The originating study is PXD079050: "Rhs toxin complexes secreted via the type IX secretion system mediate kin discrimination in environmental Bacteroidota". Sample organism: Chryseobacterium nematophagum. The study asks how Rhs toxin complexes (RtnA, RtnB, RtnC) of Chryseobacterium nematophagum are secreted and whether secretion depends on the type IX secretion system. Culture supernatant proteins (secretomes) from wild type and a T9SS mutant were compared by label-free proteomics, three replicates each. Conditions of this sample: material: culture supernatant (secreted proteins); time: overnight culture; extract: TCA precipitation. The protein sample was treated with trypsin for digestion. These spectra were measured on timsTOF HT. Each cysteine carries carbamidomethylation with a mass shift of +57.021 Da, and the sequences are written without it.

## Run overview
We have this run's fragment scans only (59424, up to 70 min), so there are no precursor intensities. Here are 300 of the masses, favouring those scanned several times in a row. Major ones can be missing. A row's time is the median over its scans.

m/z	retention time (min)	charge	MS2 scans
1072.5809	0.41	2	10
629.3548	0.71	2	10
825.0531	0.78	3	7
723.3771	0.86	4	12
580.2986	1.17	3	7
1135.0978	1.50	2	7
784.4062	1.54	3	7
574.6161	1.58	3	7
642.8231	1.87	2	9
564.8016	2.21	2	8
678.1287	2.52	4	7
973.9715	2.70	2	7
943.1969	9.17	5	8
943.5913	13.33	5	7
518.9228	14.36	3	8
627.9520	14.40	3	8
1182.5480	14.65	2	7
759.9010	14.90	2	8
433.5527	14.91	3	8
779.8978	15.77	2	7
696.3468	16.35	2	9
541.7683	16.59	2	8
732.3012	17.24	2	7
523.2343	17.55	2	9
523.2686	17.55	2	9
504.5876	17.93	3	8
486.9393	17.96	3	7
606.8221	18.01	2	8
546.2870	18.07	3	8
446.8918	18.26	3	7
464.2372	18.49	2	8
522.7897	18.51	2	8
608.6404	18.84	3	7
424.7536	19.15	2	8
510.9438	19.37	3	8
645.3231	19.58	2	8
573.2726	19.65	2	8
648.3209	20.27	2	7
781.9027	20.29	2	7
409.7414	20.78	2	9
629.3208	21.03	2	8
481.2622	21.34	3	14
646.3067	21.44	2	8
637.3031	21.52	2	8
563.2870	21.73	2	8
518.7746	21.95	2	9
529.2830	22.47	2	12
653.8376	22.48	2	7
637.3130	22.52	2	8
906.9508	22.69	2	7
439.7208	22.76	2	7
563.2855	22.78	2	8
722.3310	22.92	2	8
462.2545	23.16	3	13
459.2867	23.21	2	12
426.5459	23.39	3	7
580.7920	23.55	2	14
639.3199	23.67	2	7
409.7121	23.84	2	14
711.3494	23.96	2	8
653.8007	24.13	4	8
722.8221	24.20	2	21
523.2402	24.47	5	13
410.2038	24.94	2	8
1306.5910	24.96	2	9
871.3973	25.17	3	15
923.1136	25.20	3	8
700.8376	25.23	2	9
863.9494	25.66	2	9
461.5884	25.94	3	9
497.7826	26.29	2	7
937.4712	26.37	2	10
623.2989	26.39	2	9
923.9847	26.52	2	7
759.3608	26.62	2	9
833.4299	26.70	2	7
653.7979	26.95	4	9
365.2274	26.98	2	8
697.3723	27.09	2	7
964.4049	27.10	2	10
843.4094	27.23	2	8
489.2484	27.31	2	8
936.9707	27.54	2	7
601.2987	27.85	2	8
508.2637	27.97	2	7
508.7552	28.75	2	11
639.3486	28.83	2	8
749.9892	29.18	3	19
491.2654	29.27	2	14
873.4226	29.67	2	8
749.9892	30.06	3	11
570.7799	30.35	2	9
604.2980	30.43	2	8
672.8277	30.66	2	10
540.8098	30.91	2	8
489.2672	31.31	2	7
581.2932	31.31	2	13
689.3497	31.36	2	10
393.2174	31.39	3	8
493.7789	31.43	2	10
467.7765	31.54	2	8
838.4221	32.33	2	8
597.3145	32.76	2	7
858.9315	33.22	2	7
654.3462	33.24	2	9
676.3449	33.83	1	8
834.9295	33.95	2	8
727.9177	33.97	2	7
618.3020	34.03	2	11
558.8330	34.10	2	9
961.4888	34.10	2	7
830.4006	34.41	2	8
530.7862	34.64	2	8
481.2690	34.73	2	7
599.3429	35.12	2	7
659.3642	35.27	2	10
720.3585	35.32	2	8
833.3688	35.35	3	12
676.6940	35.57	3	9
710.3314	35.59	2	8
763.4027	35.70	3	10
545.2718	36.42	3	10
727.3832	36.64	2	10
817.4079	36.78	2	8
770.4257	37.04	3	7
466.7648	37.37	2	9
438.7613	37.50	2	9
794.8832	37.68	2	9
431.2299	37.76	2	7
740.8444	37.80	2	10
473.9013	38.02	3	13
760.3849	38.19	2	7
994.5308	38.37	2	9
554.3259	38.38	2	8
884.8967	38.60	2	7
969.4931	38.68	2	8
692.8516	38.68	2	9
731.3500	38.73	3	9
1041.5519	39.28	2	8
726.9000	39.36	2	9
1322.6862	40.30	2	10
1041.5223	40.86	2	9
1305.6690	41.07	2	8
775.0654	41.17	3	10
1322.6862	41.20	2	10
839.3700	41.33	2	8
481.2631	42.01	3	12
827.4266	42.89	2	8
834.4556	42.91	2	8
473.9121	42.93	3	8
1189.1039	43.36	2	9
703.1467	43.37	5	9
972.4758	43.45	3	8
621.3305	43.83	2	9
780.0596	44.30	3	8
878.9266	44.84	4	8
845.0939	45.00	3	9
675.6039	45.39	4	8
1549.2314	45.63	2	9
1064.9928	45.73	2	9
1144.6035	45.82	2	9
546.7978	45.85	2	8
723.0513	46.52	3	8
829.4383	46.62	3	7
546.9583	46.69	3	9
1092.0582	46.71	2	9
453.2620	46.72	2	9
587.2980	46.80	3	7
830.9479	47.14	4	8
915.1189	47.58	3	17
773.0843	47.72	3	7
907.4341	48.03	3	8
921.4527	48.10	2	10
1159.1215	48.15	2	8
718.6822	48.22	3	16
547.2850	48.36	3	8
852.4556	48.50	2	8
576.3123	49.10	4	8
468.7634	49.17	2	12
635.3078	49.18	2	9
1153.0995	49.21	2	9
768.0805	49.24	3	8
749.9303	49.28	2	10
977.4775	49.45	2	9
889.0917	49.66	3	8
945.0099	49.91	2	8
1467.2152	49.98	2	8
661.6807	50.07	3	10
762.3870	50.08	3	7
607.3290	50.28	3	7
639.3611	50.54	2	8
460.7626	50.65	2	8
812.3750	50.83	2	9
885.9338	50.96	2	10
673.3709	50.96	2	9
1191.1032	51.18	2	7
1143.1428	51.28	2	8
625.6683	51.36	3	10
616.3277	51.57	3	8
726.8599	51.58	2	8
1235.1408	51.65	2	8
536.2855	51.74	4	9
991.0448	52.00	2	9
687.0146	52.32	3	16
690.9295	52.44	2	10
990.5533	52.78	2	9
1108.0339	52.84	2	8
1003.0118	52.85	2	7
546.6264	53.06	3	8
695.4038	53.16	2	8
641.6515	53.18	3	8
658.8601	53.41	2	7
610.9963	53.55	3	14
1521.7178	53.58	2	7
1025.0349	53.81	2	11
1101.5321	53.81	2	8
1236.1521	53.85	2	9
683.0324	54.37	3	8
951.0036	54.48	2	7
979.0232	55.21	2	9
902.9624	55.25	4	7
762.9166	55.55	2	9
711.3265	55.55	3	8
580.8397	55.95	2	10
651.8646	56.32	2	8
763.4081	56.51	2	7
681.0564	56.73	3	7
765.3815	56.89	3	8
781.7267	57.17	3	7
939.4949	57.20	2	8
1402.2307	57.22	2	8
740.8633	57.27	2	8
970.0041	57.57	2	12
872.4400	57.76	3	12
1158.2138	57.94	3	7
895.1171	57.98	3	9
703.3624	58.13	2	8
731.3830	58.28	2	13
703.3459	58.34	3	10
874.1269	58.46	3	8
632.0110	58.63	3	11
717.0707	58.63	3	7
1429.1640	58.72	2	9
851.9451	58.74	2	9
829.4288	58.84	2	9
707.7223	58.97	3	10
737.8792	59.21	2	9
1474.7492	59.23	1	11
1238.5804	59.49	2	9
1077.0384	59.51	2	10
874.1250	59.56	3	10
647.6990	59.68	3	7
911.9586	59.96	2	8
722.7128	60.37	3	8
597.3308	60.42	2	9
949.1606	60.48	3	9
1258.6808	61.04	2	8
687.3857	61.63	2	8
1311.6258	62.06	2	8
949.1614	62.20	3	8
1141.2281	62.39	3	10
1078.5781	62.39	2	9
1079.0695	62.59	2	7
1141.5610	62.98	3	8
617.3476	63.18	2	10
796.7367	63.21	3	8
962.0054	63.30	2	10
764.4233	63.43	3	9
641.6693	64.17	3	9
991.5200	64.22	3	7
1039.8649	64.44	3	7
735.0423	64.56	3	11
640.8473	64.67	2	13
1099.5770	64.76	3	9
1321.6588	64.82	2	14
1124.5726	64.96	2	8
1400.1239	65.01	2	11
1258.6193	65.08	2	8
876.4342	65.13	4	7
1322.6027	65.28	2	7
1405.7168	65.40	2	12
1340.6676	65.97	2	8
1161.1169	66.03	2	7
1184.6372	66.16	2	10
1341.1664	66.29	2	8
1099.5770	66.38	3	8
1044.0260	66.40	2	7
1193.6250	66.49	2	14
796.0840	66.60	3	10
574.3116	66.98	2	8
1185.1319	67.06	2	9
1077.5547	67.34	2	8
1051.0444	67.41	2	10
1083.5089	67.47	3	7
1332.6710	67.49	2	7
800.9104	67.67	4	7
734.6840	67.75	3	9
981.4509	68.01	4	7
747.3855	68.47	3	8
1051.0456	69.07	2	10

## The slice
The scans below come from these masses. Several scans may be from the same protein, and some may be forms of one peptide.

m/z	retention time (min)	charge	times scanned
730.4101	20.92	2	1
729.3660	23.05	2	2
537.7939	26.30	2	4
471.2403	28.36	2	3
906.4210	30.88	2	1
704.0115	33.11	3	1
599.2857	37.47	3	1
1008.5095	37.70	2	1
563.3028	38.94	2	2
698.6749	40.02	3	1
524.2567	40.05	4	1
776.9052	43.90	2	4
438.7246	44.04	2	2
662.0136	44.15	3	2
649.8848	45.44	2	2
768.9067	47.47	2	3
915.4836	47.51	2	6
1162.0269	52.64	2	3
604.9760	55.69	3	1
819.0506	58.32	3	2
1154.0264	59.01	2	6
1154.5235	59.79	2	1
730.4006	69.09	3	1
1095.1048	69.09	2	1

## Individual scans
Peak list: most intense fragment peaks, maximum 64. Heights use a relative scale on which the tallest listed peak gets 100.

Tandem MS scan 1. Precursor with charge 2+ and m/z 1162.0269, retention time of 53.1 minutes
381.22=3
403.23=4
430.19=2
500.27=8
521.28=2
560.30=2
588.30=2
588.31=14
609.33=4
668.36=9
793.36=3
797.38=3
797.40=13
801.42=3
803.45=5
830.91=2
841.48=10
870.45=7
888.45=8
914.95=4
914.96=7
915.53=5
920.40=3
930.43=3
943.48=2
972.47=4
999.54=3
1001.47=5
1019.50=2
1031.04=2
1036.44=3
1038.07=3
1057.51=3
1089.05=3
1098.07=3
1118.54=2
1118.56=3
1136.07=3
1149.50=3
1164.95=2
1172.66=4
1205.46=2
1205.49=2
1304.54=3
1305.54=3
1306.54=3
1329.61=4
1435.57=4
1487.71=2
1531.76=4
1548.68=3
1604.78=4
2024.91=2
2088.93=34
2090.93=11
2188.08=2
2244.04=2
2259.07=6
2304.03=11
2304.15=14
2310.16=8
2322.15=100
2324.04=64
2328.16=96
Peak assignments: 2088.93 y18+ | 888.45 b8+ | 870.45 b8-H2O+ | 1001.47 b9-H2O+ | 609.33 y5+ | 1435.57 y12+ | 1306.54 y11+ 13C2 | 1305.54 y11+ 13C | 930.43 y8+ | 1304.54 y11+ | 381.22 y3+ | 1118.56 b10+ | 1036.44 y18-NH3++ | 1548.68 y13+ | 1205.49 y10+ | 1019.50 b9+
First choice: SFPEVNTLMVCDM[Oxidation]SSDIFSK
Reliability: 90%
Other candidates: -
Source protein: Phosphoserine aminotransferase (serC, A0A3M7LCU4)

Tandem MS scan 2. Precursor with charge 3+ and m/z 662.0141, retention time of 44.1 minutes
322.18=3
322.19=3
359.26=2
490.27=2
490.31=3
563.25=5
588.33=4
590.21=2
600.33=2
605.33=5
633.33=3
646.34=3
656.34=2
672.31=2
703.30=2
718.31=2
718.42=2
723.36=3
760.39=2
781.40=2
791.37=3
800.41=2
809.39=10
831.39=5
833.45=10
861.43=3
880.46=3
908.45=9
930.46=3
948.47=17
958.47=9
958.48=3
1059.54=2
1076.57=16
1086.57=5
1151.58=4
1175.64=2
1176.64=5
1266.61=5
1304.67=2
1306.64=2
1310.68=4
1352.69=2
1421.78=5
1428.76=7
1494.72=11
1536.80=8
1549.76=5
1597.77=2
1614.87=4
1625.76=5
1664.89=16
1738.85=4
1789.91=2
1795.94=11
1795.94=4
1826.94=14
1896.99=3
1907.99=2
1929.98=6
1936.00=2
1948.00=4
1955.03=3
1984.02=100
Peak assignments: 1984.02 prec+ | 948.47 y8+ | 1664.89 y14+ | 1076.57 y9+ | 1494.72 b13+ | 1795.94 y15+ | 809.39 b7+ | 833.45 y7+ | 908.45 b8+ | 1536.80 y13+ | 563.25 b5+ | 1625.76 b14+ | 1421.78 y12+ | 1266.61 b11+ | 605.33 y5+ | 1738.85 b15+ | 1151.58 b10+ | 588.33 y10++ | 1896.99 y16+ | 490.31 y4+ | 791.37 b7-H2O+ | 930.46 y8-H2O+ | 880.46 a8+ | 1059.54 y9-NH3+ | 359.26 y3+ | 718.42 y6+ | 781.40 a7+ | 656.34 prec-NH3+++ | 490.27 int KDVF | 1175.64 y10+ | 760.39 y13-NH3++ | 1597.77 a14+
First choice: STMKDVFVKDDIDMLVK
Reliability: 99%
Other candidates: -
Source protein: YceI family protein (D1632_13960, A0A3M7L7F7)

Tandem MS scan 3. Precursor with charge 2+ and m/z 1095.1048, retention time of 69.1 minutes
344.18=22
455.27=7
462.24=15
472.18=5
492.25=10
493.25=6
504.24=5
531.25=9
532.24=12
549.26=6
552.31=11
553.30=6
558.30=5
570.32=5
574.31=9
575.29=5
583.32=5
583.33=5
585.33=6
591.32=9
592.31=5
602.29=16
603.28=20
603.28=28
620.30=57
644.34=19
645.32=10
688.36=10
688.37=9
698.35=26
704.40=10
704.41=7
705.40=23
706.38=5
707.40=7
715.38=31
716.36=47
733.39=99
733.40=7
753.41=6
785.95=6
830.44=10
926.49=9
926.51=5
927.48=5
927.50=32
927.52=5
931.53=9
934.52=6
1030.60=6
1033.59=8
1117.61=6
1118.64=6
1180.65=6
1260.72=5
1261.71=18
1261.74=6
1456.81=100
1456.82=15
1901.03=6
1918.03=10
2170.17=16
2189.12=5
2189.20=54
Peak assignments: 1456.81 y13+ | 733.39 b7+ | 620.30 b6+ | 716.36 b7-NH3+ | 715.38 b7-H2O+ | 705.40 a7+ | 603.28 b6-NH3+ | 602.29 b6-H2O+ | 462.24 int LYNA | 532.24 b5-NH3+ | 704.40 y6+ | 492.25 y4+ | 1918.03 y17+ | 830.44 b8+ | 931.53 y8+ | 531.25 b5-H2O+ | 591.32 y5+ | 926.49 b9-NH3+ | 549.26 b5+ | 1117.61 y10+ | 1030.60 y9+ | 1901.03 y17-NH3+ | 592.31 a6+
First choice: ASLYNALPLESVQVLVDVMK
Reliability: 99%
Other candidates: -
Source protein: Phosphoserine aminotransferase (serC, A0A3M7LCU4)

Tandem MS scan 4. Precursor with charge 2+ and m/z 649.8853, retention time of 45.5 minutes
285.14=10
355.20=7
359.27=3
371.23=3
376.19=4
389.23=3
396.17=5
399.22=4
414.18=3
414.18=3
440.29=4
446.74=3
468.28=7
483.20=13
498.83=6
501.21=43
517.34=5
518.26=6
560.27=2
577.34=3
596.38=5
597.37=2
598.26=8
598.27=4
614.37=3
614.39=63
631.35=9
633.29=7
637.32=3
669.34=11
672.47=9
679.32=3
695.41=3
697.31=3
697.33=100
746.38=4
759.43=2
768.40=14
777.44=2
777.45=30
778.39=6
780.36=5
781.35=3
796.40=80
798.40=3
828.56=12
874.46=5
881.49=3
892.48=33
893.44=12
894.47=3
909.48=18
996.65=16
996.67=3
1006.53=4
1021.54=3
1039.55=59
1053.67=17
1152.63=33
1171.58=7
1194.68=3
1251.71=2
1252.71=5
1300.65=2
Peak assignments: 1053.67 y11+ | 996.65 y10+ | 828.56 y8+ | 672.47 y6+ | 498.83 y10++ | 371.23 int GVTL | 359.27 y3+
First choice: NMGPAGVTLVVIK
Reliability: 99%
Other candidates: -
Source protein: Phosphoserine aminotransferase (serC, A0A3M7LCU4)
Further peaks fit a co-eluting peptide: HFESPVVLFDYPKEIK [z=3] - 285.14 b2+ | 414.18 b3+ | 501.21 b4+ | 517.34 y4+ | 598.26 b5+ | 614.39 y5+ | 697.33 b6+ | 777.45 y6+ | 796.40 b7+ | 892.48 y7+ | 909.48 b8+ | 1039.55 y8+ | 1152.63 y9+ | 1171.58 b10+

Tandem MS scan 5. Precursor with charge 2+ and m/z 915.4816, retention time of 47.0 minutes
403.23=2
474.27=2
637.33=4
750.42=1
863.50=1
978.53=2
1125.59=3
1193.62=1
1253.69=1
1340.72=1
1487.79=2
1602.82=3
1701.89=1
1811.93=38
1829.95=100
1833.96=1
Peak assignments: 1829.95 prec+ | 637.33 y6+ | 1602.82 y14+ | 1125.59 y10+ | 978.53 y9+ | 474.27 y5+ | 1487.79 y13+ | 403.23 y4+ | 863.50 y8+ | 1701.89 y15+ | 1253.69 y11+ | 1340.72 y12+ | 1193.62 b10+ | 750.42 y7+
First choice: QVDFSKFDLIYAGAQK
Reliability: 90%
Other candidates: -
Source protein: Phosphoserine aminotransferase (serC, A0A3M7LCU4)

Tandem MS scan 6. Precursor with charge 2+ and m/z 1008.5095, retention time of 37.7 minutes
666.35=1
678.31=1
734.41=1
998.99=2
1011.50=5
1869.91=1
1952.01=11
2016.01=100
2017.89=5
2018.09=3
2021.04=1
Peak assignments: 2016.01 prec+ | 1869.91 b16+ | 734.41 y6+ | 678.31 b6+
First choice: STM[Oxidation]KDVFVKDDIDM[Oxidation]LVK
Reliability: 60%
Other candidates: another sequence or form - 40%
Source protein: YceI family protein (D1632_13960, A0A3M7L7F7), if the peptide is right

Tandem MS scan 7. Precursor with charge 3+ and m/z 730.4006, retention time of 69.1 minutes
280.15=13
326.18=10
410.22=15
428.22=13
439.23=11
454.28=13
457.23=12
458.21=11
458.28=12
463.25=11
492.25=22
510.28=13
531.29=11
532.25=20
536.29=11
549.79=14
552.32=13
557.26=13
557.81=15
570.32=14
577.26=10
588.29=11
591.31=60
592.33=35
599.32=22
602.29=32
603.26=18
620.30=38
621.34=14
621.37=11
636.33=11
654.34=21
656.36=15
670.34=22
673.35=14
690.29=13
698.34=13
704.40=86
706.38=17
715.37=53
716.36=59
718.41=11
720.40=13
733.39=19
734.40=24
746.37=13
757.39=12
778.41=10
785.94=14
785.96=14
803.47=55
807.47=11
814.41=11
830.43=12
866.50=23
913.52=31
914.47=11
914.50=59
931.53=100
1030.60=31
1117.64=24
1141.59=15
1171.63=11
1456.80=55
Same neutral mass as scan 3, at another charge and at about the same time. Shared peaks include scan 3's b7+, b8+, y4+, y5+, y6+, y8+, y9+ and y13+.
Peak assignments: 931.53 y8+ | 704.40 y6+ | 591.31 y5+ | 914.50 y8-NH3+ | 716.36 b7-NH3+ | 803.47 y7+ | 1456.80 y13+ | 715.37 b7-H2O+ | 620.30 b6+ | 602.29 b6-H2O+ | 913.52 y8-H2O+ | 1030.60 y9+ | 1117.64 y10+ | 492.25 y4+ | 532.25 b5-NH3+ | 733.39 b7+ | 1141.59 b11-H2O+ | 720.40 y13-NH3++ | 830.43 b8+
First choice: ASLYNALPLESVQVLVDVMK
Reliability: 99%
Other candidates: -
Source protein: Phosphoserine aminotransferase (serC, A0A3M7LCU4)

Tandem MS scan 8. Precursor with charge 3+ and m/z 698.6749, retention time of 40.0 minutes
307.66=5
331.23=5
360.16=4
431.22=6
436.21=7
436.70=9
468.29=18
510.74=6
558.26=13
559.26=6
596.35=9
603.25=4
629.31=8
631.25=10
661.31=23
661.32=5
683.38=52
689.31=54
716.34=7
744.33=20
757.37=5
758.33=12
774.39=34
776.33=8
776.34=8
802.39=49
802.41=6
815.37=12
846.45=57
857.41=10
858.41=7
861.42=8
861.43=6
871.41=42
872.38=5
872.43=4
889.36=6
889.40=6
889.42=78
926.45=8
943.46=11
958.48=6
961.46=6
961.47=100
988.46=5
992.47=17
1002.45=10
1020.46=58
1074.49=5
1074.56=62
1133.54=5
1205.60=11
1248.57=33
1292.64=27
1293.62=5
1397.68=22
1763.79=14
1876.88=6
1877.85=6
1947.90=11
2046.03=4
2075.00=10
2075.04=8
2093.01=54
Peak assignments: 961.47 y8+ | 889.42 b8+ | 1074.56 y9+ | 1020.46 b9+ | 846.45 y7+ | 689.31 b6+ | 683.38 y6+ | 802.39 b7+ | 871.41 b8-H2O+ | 774.39 a7+ | 1248.57 b11+ | 1292.64 y11+ | 661.31 a6+ | 468.29 y4+ | 992.47 a9+ | 1763.79 b15+ | 558.26 b5+ | 943.46 y8-H2O+ | 1947.90 b17+ | 1205.60 y10+ | 1002.45 b9-H2O+ | 596.35 y5+ | 436.70 b8-NH3++ | 436.21 b8-H2O++ | 510.74 b9++ | 1876.88 b16+ | 1133.54 b10+ | 331.23 y3+ | 872.38 b8-NH3+ | 988.46 y17-NH3++
First choice: TGRENMLSMLDYSQHIAK
Reliability: 99%
Other candidates: -
Source protein: Phosphoserine aminotransferase (serC, A0A3M7LCU4)

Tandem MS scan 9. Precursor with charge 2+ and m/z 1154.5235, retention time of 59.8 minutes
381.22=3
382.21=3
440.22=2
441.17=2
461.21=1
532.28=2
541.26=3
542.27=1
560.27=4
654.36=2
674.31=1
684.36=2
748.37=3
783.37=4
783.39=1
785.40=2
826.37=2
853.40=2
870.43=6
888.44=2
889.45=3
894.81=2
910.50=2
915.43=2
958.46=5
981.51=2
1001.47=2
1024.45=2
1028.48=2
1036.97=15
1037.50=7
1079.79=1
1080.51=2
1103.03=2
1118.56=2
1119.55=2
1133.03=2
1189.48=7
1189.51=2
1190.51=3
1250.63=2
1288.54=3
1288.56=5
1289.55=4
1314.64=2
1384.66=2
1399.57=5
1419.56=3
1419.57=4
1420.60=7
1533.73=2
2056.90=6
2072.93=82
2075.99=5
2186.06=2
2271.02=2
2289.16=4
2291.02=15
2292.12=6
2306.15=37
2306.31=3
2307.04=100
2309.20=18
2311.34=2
Peak assignments: 2307.04 prec+ | 2072.93 y18+ | 1036.97 y18++ | 1189.48 y10+ | 870.43 b8-H2O+ | 2056.90 b18-NH3+ | 1288.56 y11+ | 560.27 b5+ | 1419.57 y12+ | 381.22 y3+ | 541.26 int PEVNT | 1001.47 b9-H2O+ | 888.44 b8+ | 1028.48 y18-NH3++ | 1118.56 b10+ | 532.28 a5+ | 440.22 int PEVN | 674.31 b6+ | 461.21 b4+ | 542.27 b5-H2O+ | 783.39 y7+
First choice: SFPEVNTLMVCDMSSDIFSK selected as M+1
Reliability: 90%
Other candidates: -
Source protein: Phosphoserine aminotransferase (serC, A0A3M7LCU4)

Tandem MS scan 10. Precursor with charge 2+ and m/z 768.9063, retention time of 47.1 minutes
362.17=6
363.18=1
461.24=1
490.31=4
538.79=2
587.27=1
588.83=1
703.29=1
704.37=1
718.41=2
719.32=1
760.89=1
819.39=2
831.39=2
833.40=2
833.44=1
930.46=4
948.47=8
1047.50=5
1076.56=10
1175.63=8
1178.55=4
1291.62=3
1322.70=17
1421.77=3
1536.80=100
Relative to scan 2, the neutral mass is about 447.22 Da lighter. Shared peaks include that scan's y4+, y6+, y7+, y8+, y9+, y10+ and y12+. Moved by the same mass: that scan's b7+ to 362.17 (b3+ here), b8+ to 461.24 (b4+ here), b10+ to 704.37 (b6+ here), b11+ to 819.39 (b7+ here), b13+ to 1047.50 (b9+ here).
Peak assignments: 1536.80 prec+ | 1322.70 y11+ | 1076.56 y9+ | 1175.63 y10+ | 948.47 y8+ | 362.17 b3+ | 1047.50 b9+ | 930.46 y8-H2O+ | 1178.55 b10+ | 490.31 y4+ | 1421.77 y12+ | 1291.62 b11+ | 718.41 y6+ | 819.39 b7+ | 538.79 y9++ | 461.24 b4+ | 833.44 y7+ | 704.37 b6+
First choice: DVFVKDDIDMLVK
Reliability: 99%
Other candidates: -
Source protein: YceI family protein (D1632_13960, A0A3M7L7F7)

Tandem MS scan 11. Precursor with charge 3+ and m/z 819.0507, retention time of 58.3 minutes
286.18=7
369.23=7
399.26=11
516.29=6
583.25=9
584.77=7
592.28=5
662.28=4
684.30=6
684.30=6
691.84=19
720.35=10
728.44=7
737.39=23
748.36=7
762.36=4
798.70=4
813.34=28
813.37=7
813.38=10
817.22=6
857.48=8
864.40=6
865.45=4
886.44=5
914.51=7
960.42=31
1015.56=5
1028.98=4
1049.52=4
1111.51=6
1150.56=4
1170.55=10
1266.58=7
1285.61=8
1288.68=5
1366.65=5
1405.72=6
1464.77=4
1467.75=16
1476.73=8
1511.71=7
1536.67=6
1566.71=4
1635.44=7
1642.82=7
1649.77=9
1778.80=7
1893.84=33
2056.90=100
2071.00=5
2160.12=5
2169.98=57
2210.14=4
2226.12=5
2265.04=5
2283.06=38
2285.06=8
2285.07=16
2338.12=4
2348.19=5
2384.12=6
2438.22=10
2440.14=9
Peak assignments: 2056.90 y16+ | 2169.98 y17+ | 2283.06 y18+ | 1893.84 y15+ | 960.42 y7+ | 813.34 y6+ | 691.84 b12++ | 399.26 b4+ | 1170.55 y9+ | 813.38 prec-NH3+++ | 1649.77 y13+ | 583.25 y4+ | 1285.61 b11+ | 1266.58 y10-H2O+ | 1778.80 y14+ | 286.18 b3+ | 1642.82 b14+ | 1536.67 y12+ | 684.30 y5+ | 2384.12 y19+ | 886.44 b15++ | 2265.04 y18-H2O+
First choice: ATLLYDEIDHNPLFETFCEK
Reliability: 99%
Other candidates: -
Source protein: Phosphoserine aminotransferase (serC, A0A3M7LCU4)

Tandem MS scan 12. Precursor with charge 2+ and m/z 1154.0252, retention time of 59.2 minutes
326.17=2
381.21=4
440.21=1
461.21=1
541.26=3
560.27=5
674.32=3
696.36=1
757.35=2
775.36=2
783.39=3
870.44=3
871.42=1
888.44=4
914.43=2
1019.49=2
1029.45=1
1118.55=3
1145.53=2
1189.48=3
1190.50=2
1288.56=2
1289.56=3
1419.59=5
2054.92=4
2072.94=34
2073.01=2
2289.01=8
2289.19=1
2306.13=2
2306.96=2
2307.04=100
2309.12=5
Relative to scan 1, this peptide measures about 16.00 Da lighter. Shared peaks include that scan's b8+, b9+, b10+ and y3+. Shifted by that mass: scan 1's y8+ to 914.43, y10+ to 1189.48, y11+ to 1288.56, y12+ to 1419.59, y18+ to 2072.94.
Peak assignments: 2307.04 prec+ | 2072.94 y18+ | 1419.59 y12+ | 560.27 b5+ | 888.44 b8+ | 2054.92 y18-H2O+ | 381.21 y3+ | 1289.56 y11+ 13C | 674.32 b6+ | 541.26 int PEVNT | 870.44 b8-H2O+ | 1189.48 y10+ | 1118.55 b10+ | 783.39 y7+ | 1145.53 prec-NH3++ | 1019.49 b9+ | 914.43 y8+ | 1288.56 y11+ | 326.17 int PEV | 775.36 b7+ | 757.35 b7-H2O+ | 440.21 int PEVN | 461.21 b4+ | 871.42 b8-NH3+ | 696.36 y6+ | 1029.45 y9+
First choice: SFPEVNTLMVCDMSSDIFSK
Reliability: 99%
Other candidates: -
Source protein: Phosphoserine aminotransferase (serC, A0A3M7LCU4)

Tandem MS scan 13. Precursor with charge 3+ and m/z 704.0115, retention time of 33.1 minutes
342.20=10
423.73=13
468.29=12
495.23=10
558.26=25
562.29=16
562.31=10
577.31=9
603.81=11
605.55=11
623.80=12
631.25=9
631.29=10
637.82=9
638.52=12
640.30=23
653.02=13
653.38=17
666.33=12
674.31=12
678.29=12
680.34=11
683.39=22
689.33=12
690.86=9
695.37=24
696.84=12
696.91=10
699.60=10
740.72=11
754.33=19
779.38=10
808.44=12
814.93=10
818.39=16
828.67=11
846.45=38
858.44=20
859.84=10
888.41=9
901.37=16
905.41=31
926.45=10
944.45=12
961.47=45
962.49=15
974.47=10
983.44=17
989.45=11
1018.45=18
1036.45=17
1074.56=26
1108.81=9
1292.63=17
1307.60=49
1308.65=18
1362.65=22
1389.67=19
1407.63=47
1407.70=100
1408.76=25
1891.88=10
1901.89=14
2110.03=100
Relative to scan 8, the neutral mass is about 16.01 Da heavier. The peaks in common include scan 8's b5+, y4+, y6+, y7+, y8+, y9+ and y11+. Shifted by that mass: scan 8's b7+ to 818.39, b8+ to 905.41, b9+ to 1036.45.
Peak assignments: 961.47 y8+ | 846.45 y7+ | 905.41 b8+ | 1074.56 y9+ | 558.26 b5+ | 683.39 y6+ | 1018.45 b9-H2O+ | 1292.63 y11+ | 1036.45 b9+ | 818.39 b7+ | 423.73 y7++ | 944.45 y8-NH3+ | 468.29 y4+ | 342.20 y6++ | 637.82 y11-H2O++
First choice: TGRENM[Oxidation]LSMLDYSQHIAK
Reliability: 90%
Other candidates: -
Source protein: Phosphoserine aminotransferase (serC, A0A3M7LCU4)

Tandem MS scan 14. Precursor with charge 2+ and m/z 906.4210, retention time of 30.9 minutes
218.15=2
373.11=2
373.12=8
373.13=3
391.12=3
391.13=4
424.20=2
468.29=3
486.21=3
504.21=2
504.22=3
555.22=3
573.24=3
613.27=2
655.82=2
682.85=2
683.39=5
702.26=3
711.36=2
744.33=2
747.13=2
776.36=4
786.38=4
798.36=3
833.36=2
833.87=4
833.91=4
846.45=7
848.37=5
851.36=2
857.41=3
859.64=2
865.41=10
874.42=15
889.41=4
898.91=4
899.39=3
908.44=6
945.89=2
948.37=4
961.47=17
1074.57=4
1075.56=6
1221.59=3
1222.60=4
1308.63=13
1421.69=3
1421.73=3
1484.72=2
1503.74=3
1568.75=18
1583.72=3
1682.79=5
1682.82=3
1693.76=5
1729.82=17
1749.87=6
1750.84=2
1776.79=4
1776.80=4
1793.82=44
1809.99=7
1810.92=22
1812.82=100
Relative to scan 13, the neutral mass is about 298.19 Da lighter. Recurring here: that scan's y4+, y6+, y7+, y8+ and y9+.
Peak assignments: 1568.75 y13+ | 961.47 y8+ | 874.42 prec-CH4SO++ | 1308.63 y11+ | 373.12 b3-H2O+ | 846.45 y7+ | 683.39 y6+ | 1682.79 y14+ | 391.13 b3+ | 833.87 b14++ 13C | 776.36 y13-NH3++ | 948.37 b8-H2O+ | 1074.57 y9+ | 1222.60 y10+ 13C | 573.24 b5-H2O+ | 1421.69 y12+ | 468.29 y4+ | 1221.59 y10+ | 486.21 b4-H2O+ | 504.21 b4+ | 833.36 b14++ | 711.36 y12++ | 218.15 y2+ | 851.36 b7+
First choice: ENM[Oxidation]LSM[Oxidation]LDYSQHIAK
Reliability: 99%
Other candidates: -
Source protein: Phosphoserine aminotransferase (serC, A0A3M7LCU4)

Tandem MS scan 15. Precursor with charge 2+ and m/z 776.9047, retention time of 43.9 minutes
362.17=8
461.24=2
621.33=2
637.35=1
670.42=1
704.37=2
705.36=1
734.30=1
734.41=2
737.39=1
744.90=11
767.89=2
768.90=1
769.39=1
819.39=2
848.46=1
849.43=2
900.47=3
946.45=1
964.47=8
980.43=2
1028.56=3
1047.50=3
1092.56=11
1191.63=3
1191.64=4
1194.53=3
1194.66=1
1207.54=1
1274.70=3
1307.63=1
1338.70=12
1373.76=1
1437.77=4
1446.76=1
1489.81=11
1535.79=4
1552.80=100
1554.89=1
Compared with scan 10, this peptide measures about 16.00 Da heavier. The peaks in common include that scan's b3+, b4+, b6+, b7+ and b9+. Shifted by that mass: that scan's b10+ to 1194.53, b11+ to 1307.63, y6+ to 734.41, y7+ to 849.43, y8+ to 964.47.
Peak assignments: 1552.80 prec+ | 1338.70 y11+ | 1092.56 y9+ | 744.90 prec-CH4SO++ | 362.17 b3+ | 964.47 y8+ | 1437.77 y12+ | 1274.70 y11-CH4SO+ | 1194.53 b10+ | 1047.50 b9+ | 900.47 y8-CH4SO+ | 1028.56 y9-CH4SO+ | 1191.63 y10+ | 767.89 prec-H2O++ | 819.39 b7+ | 621.33 y5+ | 849.43 y7+ | 461.24 b4+ | 734.41 y6+ | 704.37 b6+ | 946.45 y8-H2O+ | 1373.76 y12-CH4SO+ | 1307.63 b11+ | 670.42 y6-CH4SO+
First choice: DVFVKDDIDM[Oxidation]LVK
Reliability: 99%
Other candidates: -
Source protein: YceI family protein (D1632_13960, A0A3M7L7F7)

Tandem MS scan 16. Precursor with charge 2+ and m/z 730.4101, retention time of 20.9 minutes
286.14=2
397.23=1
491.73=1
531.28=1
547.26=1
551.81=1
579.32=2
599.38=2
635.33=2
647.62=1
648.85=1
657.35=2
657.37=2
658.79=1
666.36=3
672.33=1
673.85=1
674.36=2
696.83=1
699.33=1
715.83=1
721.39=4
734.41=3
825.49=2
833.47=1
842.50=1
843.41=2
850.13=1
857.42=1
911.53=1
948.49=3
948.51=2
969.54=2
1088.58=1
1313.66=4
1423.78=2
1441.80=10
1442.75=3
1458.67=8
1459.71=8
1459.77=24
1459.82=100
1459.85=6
Peak assignments: 1459.82 prec+ | 666.36 y13++ | 948.49 y9+ | 734.41 y7+ | 657.35 b13++ | 825.49 b8+ | 635.33 y6+ | 969.54 b10+ | 648.85 b13-NH3++ | 833.47 y8+
First choice: KLGNVDVVGSSKEK
Reliability: 90%
Other candidates: -
Source protein: Phosphoserine aminotransferase (serC, A0A3M7LCU4)

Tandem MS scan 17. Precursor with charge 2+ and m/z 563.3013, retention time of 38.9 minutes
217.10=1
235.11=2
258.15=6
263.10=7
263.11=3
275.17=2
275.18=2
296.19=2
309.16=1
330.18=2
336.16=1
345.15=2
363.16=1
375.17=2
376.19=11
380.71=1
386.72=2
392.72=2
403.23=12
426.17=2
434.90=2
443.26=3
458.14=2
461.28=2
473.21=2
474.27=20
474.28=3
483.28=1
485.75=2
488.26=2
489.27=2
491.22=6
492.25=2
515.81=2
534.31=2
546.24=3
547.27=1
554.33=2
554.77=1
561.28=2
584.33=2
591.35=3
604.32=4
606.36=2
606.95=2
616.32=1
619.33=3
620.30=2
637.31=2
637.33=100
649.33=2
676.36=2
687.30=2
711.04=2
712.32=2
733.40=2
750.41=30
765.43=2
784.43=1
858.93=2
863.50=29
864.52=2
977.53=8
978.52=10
Against scan 5, the neutral mass is about 704.36 Da lighter. The peaks in common include scan 5's y4+, y5+, y6+, y7+, y8+ and y9+. Shifted by that mass: that scan's b10+ to 489.27 (b4+ here).
Peak assignments: 637.33 y6+ | 750.41 y7+ | 863.50 y8+ | 474.27 y5+ | 403.23 y4+ | 376.19 b3+ | 978.52 y9+ | 258.15 y2-NH3+ | 263.11 b2+ | 275.17 y2+ | 733.40 y7-NH3+ | 461.28 a4+ | 235.11 a2+ | 489.27 b4+ | 620.30 y6-NH3+
First choice: FDLIYAGAQK
Reliability: 99%
Other candidates: -
Source protein: Phosphoserine aminotransferase (serC, A0A3M7LCU4)

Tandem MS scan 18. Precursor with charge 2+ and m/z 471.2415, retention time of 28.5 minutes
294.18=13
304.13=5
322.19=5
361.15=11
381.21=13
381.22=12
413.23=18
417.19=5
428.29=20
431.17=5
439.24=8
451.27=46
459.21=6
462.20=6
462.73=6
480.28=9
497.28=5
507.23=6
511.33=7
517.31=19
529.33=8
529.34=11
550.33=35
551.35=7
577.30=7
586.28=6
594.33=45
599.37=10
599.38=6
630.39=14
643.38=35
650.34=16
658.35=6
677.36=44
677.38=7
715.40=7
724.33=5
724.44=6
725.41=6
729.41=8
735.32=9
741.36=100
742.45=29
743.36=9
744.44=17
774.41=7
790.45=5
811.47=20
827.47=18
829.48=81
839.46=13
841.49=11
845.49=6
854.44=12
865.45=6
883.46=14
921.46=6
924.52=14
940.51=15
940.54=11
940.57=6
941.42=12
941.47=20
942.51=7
Peak assignments: 741.36 y6+ | 594.33 y5+ | 677.36 y6-CH4SO+ | 294.18 y2+ | 854.44 y7+ | 381.22 y3+ | 480.28 y4+ | 577.30 y5-NH3+ | 462.20 b4+ | 462.73 prec-NH3++ | 790.45 y7-CH4SO+ | 724.33 y6-NH3+
First choice: SLM[Oxidation]NVSFK
Reliability: 99%
Other candidates: -
Source protein: Phosphoserine aminotransferase (serC, A0A3M7LCU4)
Further peaks fit a co-eluting peptide: ISVNTPIAK [z=2] - 428.29 y4+ | 529.34 y5+ | 643.38 y6+ | 742.45 y7+ | 829.48 y8+

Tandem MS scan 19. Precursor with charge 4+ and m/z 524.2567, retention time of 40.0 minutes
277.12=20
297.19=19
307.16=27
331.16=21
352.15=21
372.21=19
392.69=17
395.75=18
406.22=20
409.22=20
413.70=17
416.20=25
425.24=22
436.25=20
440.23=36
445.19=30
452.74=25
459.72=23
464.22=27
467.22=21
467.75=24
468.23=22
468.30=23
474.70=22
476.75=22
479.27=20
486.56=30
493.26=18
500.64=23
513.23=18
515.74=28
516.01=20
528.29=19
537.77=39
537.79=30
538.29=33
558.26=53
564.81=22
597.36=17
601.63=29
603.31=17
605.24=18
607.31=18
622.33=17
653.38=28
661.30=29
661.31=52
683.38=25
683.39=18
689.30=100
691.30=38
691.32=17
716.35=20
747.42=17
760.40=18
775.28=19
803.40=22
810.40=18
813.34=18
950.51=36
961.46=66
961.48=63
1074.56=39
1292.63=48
Same neutral mass as scan 8, in a different charge state and at about the same time. The peaks in common include that scan's b5+, b6+, y4+, y6+, y8+, y9+ and y11+.
Peak assignments: 689.30 b6+ | 961.48 y8+ | 558.26 b5+ | 661.31 a6+ | 1292.63 y11+ | 1074.56 y9+ | 538.29 y9++ 13C | 537.79 y9++ | 683.38 y6+ | 468.30 y4+ | 392.69 b7-H2O++ | 603.31 y10++
First choice: TGRENMLSMLDYSQHIAK
Reliability: 90%
Other candidates: -
Source protein: Phosphoserine aminotransferase (serC, A0A3M7LCU4)

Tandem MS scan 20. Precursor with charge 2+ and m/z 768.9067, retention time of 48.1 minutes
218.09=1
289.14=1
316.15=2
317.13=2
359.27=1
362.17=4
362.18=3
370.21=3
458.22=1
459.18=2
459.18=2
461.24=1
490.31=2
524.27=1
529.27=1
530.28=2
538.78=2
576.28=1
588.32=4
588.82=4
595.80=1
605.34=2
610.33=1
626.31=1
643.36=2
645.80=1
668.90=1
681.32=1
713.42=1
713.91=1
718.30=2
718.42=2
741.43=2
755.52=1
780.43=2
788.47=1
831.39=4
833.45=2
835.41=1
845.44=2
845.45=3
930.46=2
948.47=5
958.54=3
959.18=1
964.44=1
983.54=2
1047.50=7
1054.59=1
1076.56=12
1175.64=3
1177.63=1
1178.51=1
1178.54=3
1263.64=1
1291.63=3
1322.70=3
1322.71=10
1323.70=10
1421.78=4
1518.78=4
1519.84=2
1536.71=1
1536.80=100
Same precursor as scan 10. Recurring here: that scan's y6+, y7+, y8+, y9+, y9++, y10+, y11+ and y12+.
Peak assignments: 1536.80 prec+ | 1076.56 y9+ | 1047.50 b9+ | 948.47 y8+ | 588.82 y10++ 13C | 588.32 y10++ | 362.17 b3+ | 1421.78 y12+ | 1322.70 y11+ | 1175.64 y10+ | 1178.54 b10+ | 1291.63 b11+ | 530.28 y9-NH3++ | 490.31 y4+ | 538.78 y9++ | 718.42 y6+ | 930.46 y8-H2O+ | 605.34 y5+ | 833.45 y7+ | 459.18 int DDID | 359.27 y3+ | 461.24 b4+
First choice: DVFVKDDIDMLVK
Reliability: 99%
Other candidates: -
Source protein: YceI family protein (D1632_13960, A0A3M7L7F7)

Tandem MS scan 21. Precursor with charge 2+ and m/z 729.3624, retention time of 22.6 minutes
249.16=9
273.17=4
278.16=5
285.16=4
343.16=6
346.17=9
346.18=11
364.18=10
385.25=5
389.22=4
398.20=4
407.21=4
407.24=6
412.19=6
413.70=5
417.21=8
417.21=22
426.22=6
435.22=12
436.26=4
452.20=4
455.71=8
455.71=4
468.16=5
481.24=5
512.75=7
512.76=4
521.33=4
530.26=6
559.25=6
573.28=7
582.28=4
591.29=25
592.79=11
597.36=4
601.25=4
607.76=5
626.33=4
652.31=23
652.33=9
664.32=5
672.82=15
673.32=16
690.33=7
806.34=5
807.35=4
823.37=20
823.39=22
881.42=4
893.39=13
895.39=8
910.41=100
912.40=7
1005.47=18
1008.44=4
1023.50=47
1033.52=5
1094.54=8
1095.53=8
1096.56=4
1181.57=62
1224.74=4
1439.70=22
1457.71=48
Peak assignments: 910.41 y8+ | 1181.57 y11+ | 1457.71 prec+ | 1023.50 y9+ | 591.29 y11++ | 652.31 y5+ | 417.21 b4-H2O+ | 823.37 y7+ | 1005.47 y9-H2O+ | 673.32 y12++ 13C | 672.82 y12++ | 893.39 y8-NH3+ | 435.22 b4+ | 364.18 b3+ | 346.17 b3-H2O+ | 249.16 a2+ | 455.71 y8++ | 1095.53 y10+ 13C | 1094.54 y10+ | 412.19 y7++ | 426.22 y3+ | 806.34 y7-NH3+ | 582.28 y11-H2O++
First choice: LYSAISGNPEHNR
Reliability: 99%
Other candidates: -
Source protein: V-type ATPase 116kDa subunit family protein (D1631_09170, A0A3M7LCD5)

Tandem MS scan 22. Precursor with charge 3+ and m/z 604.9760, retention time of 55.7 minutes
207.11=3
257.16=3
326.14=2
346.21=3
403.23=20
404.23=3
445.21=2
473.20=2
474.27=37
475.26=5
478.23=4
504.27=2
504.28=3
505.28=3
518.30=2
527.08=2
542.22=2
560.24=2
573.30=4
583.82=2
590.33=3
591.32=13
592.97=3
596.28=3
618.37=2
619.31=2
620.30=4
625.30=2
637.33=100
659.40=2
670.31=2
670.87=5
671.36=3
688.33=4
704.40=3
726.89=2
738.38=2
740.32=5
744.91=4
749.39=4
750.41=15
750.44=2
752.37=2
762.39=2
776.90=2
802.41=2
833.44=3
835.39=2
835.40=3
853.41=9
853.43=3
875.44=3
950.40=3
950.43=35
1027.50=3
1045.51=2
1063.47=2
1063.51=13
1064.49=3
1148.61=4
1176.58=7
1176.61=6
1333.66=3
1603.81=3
Relative to scan 5, this peptide measures about 17.04 Da lighter. Shared peaks include that scan's y4+, y5+, y6+ and y7+. Moved by the same mass: scan 5's b10+ to 1176.58.
Peak assignments: 637.33 y6+ | 474.27 y5+ | 950.43 b8+ | 403.23 y4+ | 750.41 y7+ | 1063.51 b9+ | 1176.58 b10+ | 670.87 y12++ | 478.23 int DFSK | 1148.61 a10+ | 688.33 b6+ | 620.30 y6-NH3+ | 346.21 y3+ | 504.28 int KFDL | 835.40 b7+ | 326.14 b3+ | 560.24 b5+ | 670.31 b6-H2O+ | 1045.51 b9-H2O+ | 542.22 b5-H2O+ | 445.21 a4+ | 473.20 b4+
First choice: [Gln->pyro-Glu]-QVDFSKFDLIYAGAQK
Reliability: 99%
Other candidates: -
Source protein: Phosphoserine aminotransferase (serC, A0A3M7LCU4)

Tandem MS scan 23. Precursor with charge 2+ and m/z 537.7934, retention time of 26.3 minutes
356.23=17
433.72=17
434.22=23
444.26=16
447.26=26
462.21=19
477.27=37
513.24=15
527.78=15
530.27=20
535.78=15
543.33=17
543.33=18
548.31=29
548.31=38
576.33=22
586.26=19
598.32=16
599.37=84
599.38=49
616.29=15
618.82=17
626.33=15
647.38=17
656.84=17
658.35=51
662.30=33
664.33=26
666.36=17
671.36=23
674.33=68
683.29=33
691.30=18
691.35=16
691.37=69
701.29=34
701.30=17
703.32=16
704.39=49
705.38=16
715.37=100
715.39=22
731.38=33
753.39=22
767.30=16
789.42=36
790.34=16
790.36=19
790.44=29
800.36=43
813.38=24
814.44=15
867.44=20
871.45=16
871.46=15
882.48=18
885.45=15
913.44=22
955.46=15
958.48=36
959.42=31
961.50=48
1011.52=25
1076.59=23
Peak assignments: 691.37 y7+ | 674.33 y7-NH3+ | 961.50 y10+ | 477.27 y5+ | 790.44 y8+ | 576.33 y6+ | 598.32 b6+
First choice: LGNVDVVGSSK
Reliability: 99%
Other candidates: -
Source protein: Phosphoserine aminotransferase (serC, A0A3M7LCU4)

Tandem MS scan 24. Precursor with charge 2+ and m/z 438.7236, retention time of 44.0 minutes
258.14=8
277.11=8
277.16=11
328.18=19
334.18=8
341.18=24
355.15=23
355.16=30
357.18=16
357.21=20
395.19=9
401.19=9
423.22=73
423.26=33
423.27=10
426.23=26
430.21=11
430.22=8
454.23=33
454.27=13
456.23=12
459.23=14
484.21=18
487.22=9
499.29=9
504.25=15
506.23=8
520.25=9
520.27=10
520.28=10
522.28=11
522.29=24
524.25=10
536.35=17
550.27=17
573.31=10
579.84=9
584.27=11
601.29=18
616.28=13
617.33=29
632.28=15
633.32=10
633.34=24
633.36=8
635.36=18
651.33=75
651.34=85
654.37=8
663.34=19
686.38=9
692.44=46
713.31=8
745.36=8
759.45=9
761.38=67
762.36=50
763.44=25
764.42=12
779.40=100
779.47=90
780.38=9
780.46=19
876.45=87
Peak assignments: 779.40 y6+ | 876.45 prec+ | 651.33 y5+ | 423.22 y3+ | 761.38 y6-H2O+ | 762.36 y6-NH3+ | 454.23 b4+ | 355.16 b3+ | 426.23 a4+ | 522.29 y4+ | 601.29 b5+ | 357.18 int QEV | 584.27 b5-NH3+ | 430.21 prec-NH3++ | 573.31 a5+ | 713.31 b6-NH3+ | 258.14 y2-H2O+
First choice: PQEVFEK
Reliability: 90%
Other candidates: -
Source protein: Phosphoserine aminotransferase (serC, A0A3M7LCU4)

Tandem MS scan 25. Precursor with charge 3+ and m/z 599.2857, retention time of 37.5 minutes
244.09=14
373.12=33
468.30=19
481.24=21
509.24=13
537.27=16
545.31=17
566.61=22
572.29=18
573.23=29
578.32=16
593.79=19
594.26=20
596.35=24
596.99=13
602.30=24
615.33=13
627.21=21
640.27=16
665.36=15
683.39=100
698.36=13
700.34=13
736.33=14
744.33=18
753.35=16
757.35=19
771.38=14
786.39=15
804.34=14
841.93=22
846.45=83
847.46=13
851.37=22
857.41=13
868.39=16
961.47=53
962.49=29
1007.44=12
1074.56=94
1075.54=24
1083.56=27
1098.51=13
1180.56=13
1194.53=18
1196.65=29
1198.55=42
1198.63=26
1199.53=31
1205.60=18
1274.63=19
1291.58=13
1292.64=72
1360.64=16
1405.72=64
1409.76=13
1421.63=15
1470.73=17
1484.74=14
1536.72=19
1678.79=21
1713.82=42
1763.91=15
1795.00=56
Against scan 14, the neutral mass is about 15.99 Da lighter. Recurring here: scan 14's y4+, y6+, y7+, y8+ and y9+. Shifted by that mass: that scan's y10+ to 1205.60, y11+ to 1292.64, y12+ to 1405.72.
Peak assignments: 683.39 y6+ | 1074.56 y9+ | 846.45 y7+ | 1292.64 y11+ | 1405.72 y12+ | 961.47 y8+ | 373.12 b3-H2O+ | 573.23 b5-H2O+ | 596.35 y5+ | 481.24 y8++ | 468.30 y4+ | 1274.63 y11-H2O+ | 1205.60 y10+ | 244.09 b2+
First choice: ENM[Oxidation]LSMLDYSQHIAK
Reliability: 99%
Other candidates: -
Source protein: Phosphoserine aminotransferase (serC, A0A3M7LCU4)

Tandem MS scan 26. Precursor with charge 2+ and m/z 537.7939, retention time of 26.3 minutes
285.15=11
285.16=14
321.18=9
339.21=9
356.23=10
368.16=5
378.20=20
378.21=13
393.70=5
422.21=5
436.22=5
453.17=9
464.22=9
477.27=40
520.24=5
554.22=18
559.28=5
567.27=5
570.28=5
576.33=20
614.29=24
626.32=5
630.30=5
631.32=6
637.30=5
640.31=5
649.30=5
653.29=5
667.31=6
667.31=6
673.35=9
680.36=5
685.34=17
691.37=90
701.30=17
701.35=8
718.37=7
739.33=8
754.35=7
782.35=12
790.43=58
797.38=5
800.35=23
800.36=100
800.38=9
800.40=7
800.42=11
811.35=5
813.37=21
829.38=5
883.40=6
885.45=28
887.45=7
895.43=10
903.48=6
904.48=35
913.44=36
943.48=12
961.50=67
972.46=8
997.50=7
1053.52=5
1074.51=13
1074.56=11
Same precursor as scan 23 and at about the same time. The peaks in common include that scan's y5+, y6+, y7+, y8+ and y10+.
Peak assignments: 691.37 y7+ | 961.50 y10+ | 790.43 y8+ | 477.27 y5+ | 904.48 y9+ | 576.33 y6+ | 378.20 y4+ | 943.48 y10-H2O+ | 285.15 b3+ | 673.35 y7-H2O+ | 321.18 y3+ | 887.45 y9-NH3+ | 680.36 b7-NH3+
First choice: LGNVDVVGSSK
Reliability: 99%
Other candidates: -
Source protein: Phosphoserine aminotransferase (serC, A0A3M7LCU4)

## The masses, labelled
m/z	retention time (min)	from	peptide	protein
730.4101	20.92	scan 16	KLGNVDVVGSSKEK	serC
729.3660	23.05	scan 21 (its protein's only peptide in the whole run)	LYSAISGNPEHNR	V-type ATPase 116kDa subunit family protein (A0A3M7LCD5) (rests on one peptide)
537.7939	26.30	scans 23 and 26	LGNVDVVGSSK	serC
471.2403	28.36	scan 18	SLM[Oxidation]NVSFK	serC
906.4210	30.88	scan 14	ENM[Oxidation]LSM[Oxidation]LDYSQHIAK	serC
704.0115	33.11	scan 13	TGRENM[Oxidation]LSMLDYSQHIAK	serC
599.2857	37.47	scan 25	ENM[Oxidation]LSMLDYSQHIAK	serC
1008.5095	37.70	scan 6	STM[Oxidation]KDVFVKDDIDM[Oxidation]LVK (uncertain)	YceI family protein (A0A3M7L7F7), if the peptide is right
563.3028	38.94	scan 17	FDLIYAGAQK	serC
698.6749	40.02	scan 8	TGRENMLSMLDYSQHIAK	serC
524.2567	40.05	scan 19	TGRENMLSMLDYSQHIAK	serC
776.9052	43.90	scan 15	DVFVKDDIDM[Oxidation]LVK	YceI family protein (A0A3M7L7F7)
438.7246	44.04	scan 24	PQEVFEK	serC
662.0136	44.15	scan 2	STMKDVFVKDDIDMLVK	YceI family protein (A0A3M7L7F7)
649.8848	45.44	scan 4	NMGPAGVTLVVIK	serC
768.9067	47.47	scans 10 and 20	DVFVKDDIDMLVK	YceI family protein (A0A3M7L7F7)
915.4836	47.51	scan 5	QVDFSKFDLIYAGAQK	serC
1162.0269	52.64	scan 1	SFPEVNTLMVCDM[Oxidation]SSDIFSK	serC
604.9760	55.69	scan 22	[Gln->pyro-Glu]-QVDFSKFDLIYAGAQK	serC
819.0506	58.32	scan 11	ATLLYDEIDHNPLFETFCEK	serC
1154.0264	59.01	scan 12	SFPEVNTLMVCDMSSDIFSK	serC
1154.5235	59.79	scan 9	SFPEVNTLMVCDMSSDIFSK selected as M+1	serC
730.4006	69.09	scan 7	ASLYNALPLESVQVLVDVMK	serC
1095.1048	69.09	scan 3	ASLYNALPLESVQVLVDVMK	serC

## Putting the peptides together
- Scans 1, 3, 4, 5, 7, 8, 9, 11, 12, 13, 14, 16, 17, 18, 19, 22, 23, 24, 25 and 26: 12 peptides of Phosphoserine aminotransferase (serC, A0A3M7LCU4). These scans cover residues 15-21, 112-125, 158-206, 213-230, 269-288, 292-299 and 332-351 of its 354 residues.
- Scans 2, 10, 15 and 20: 2 peptides of YceI family protein (D1632_13960, A0A3M7L7F7). These scans cover residues 168-184 of its 188 residues. Scan 6 may belong here too.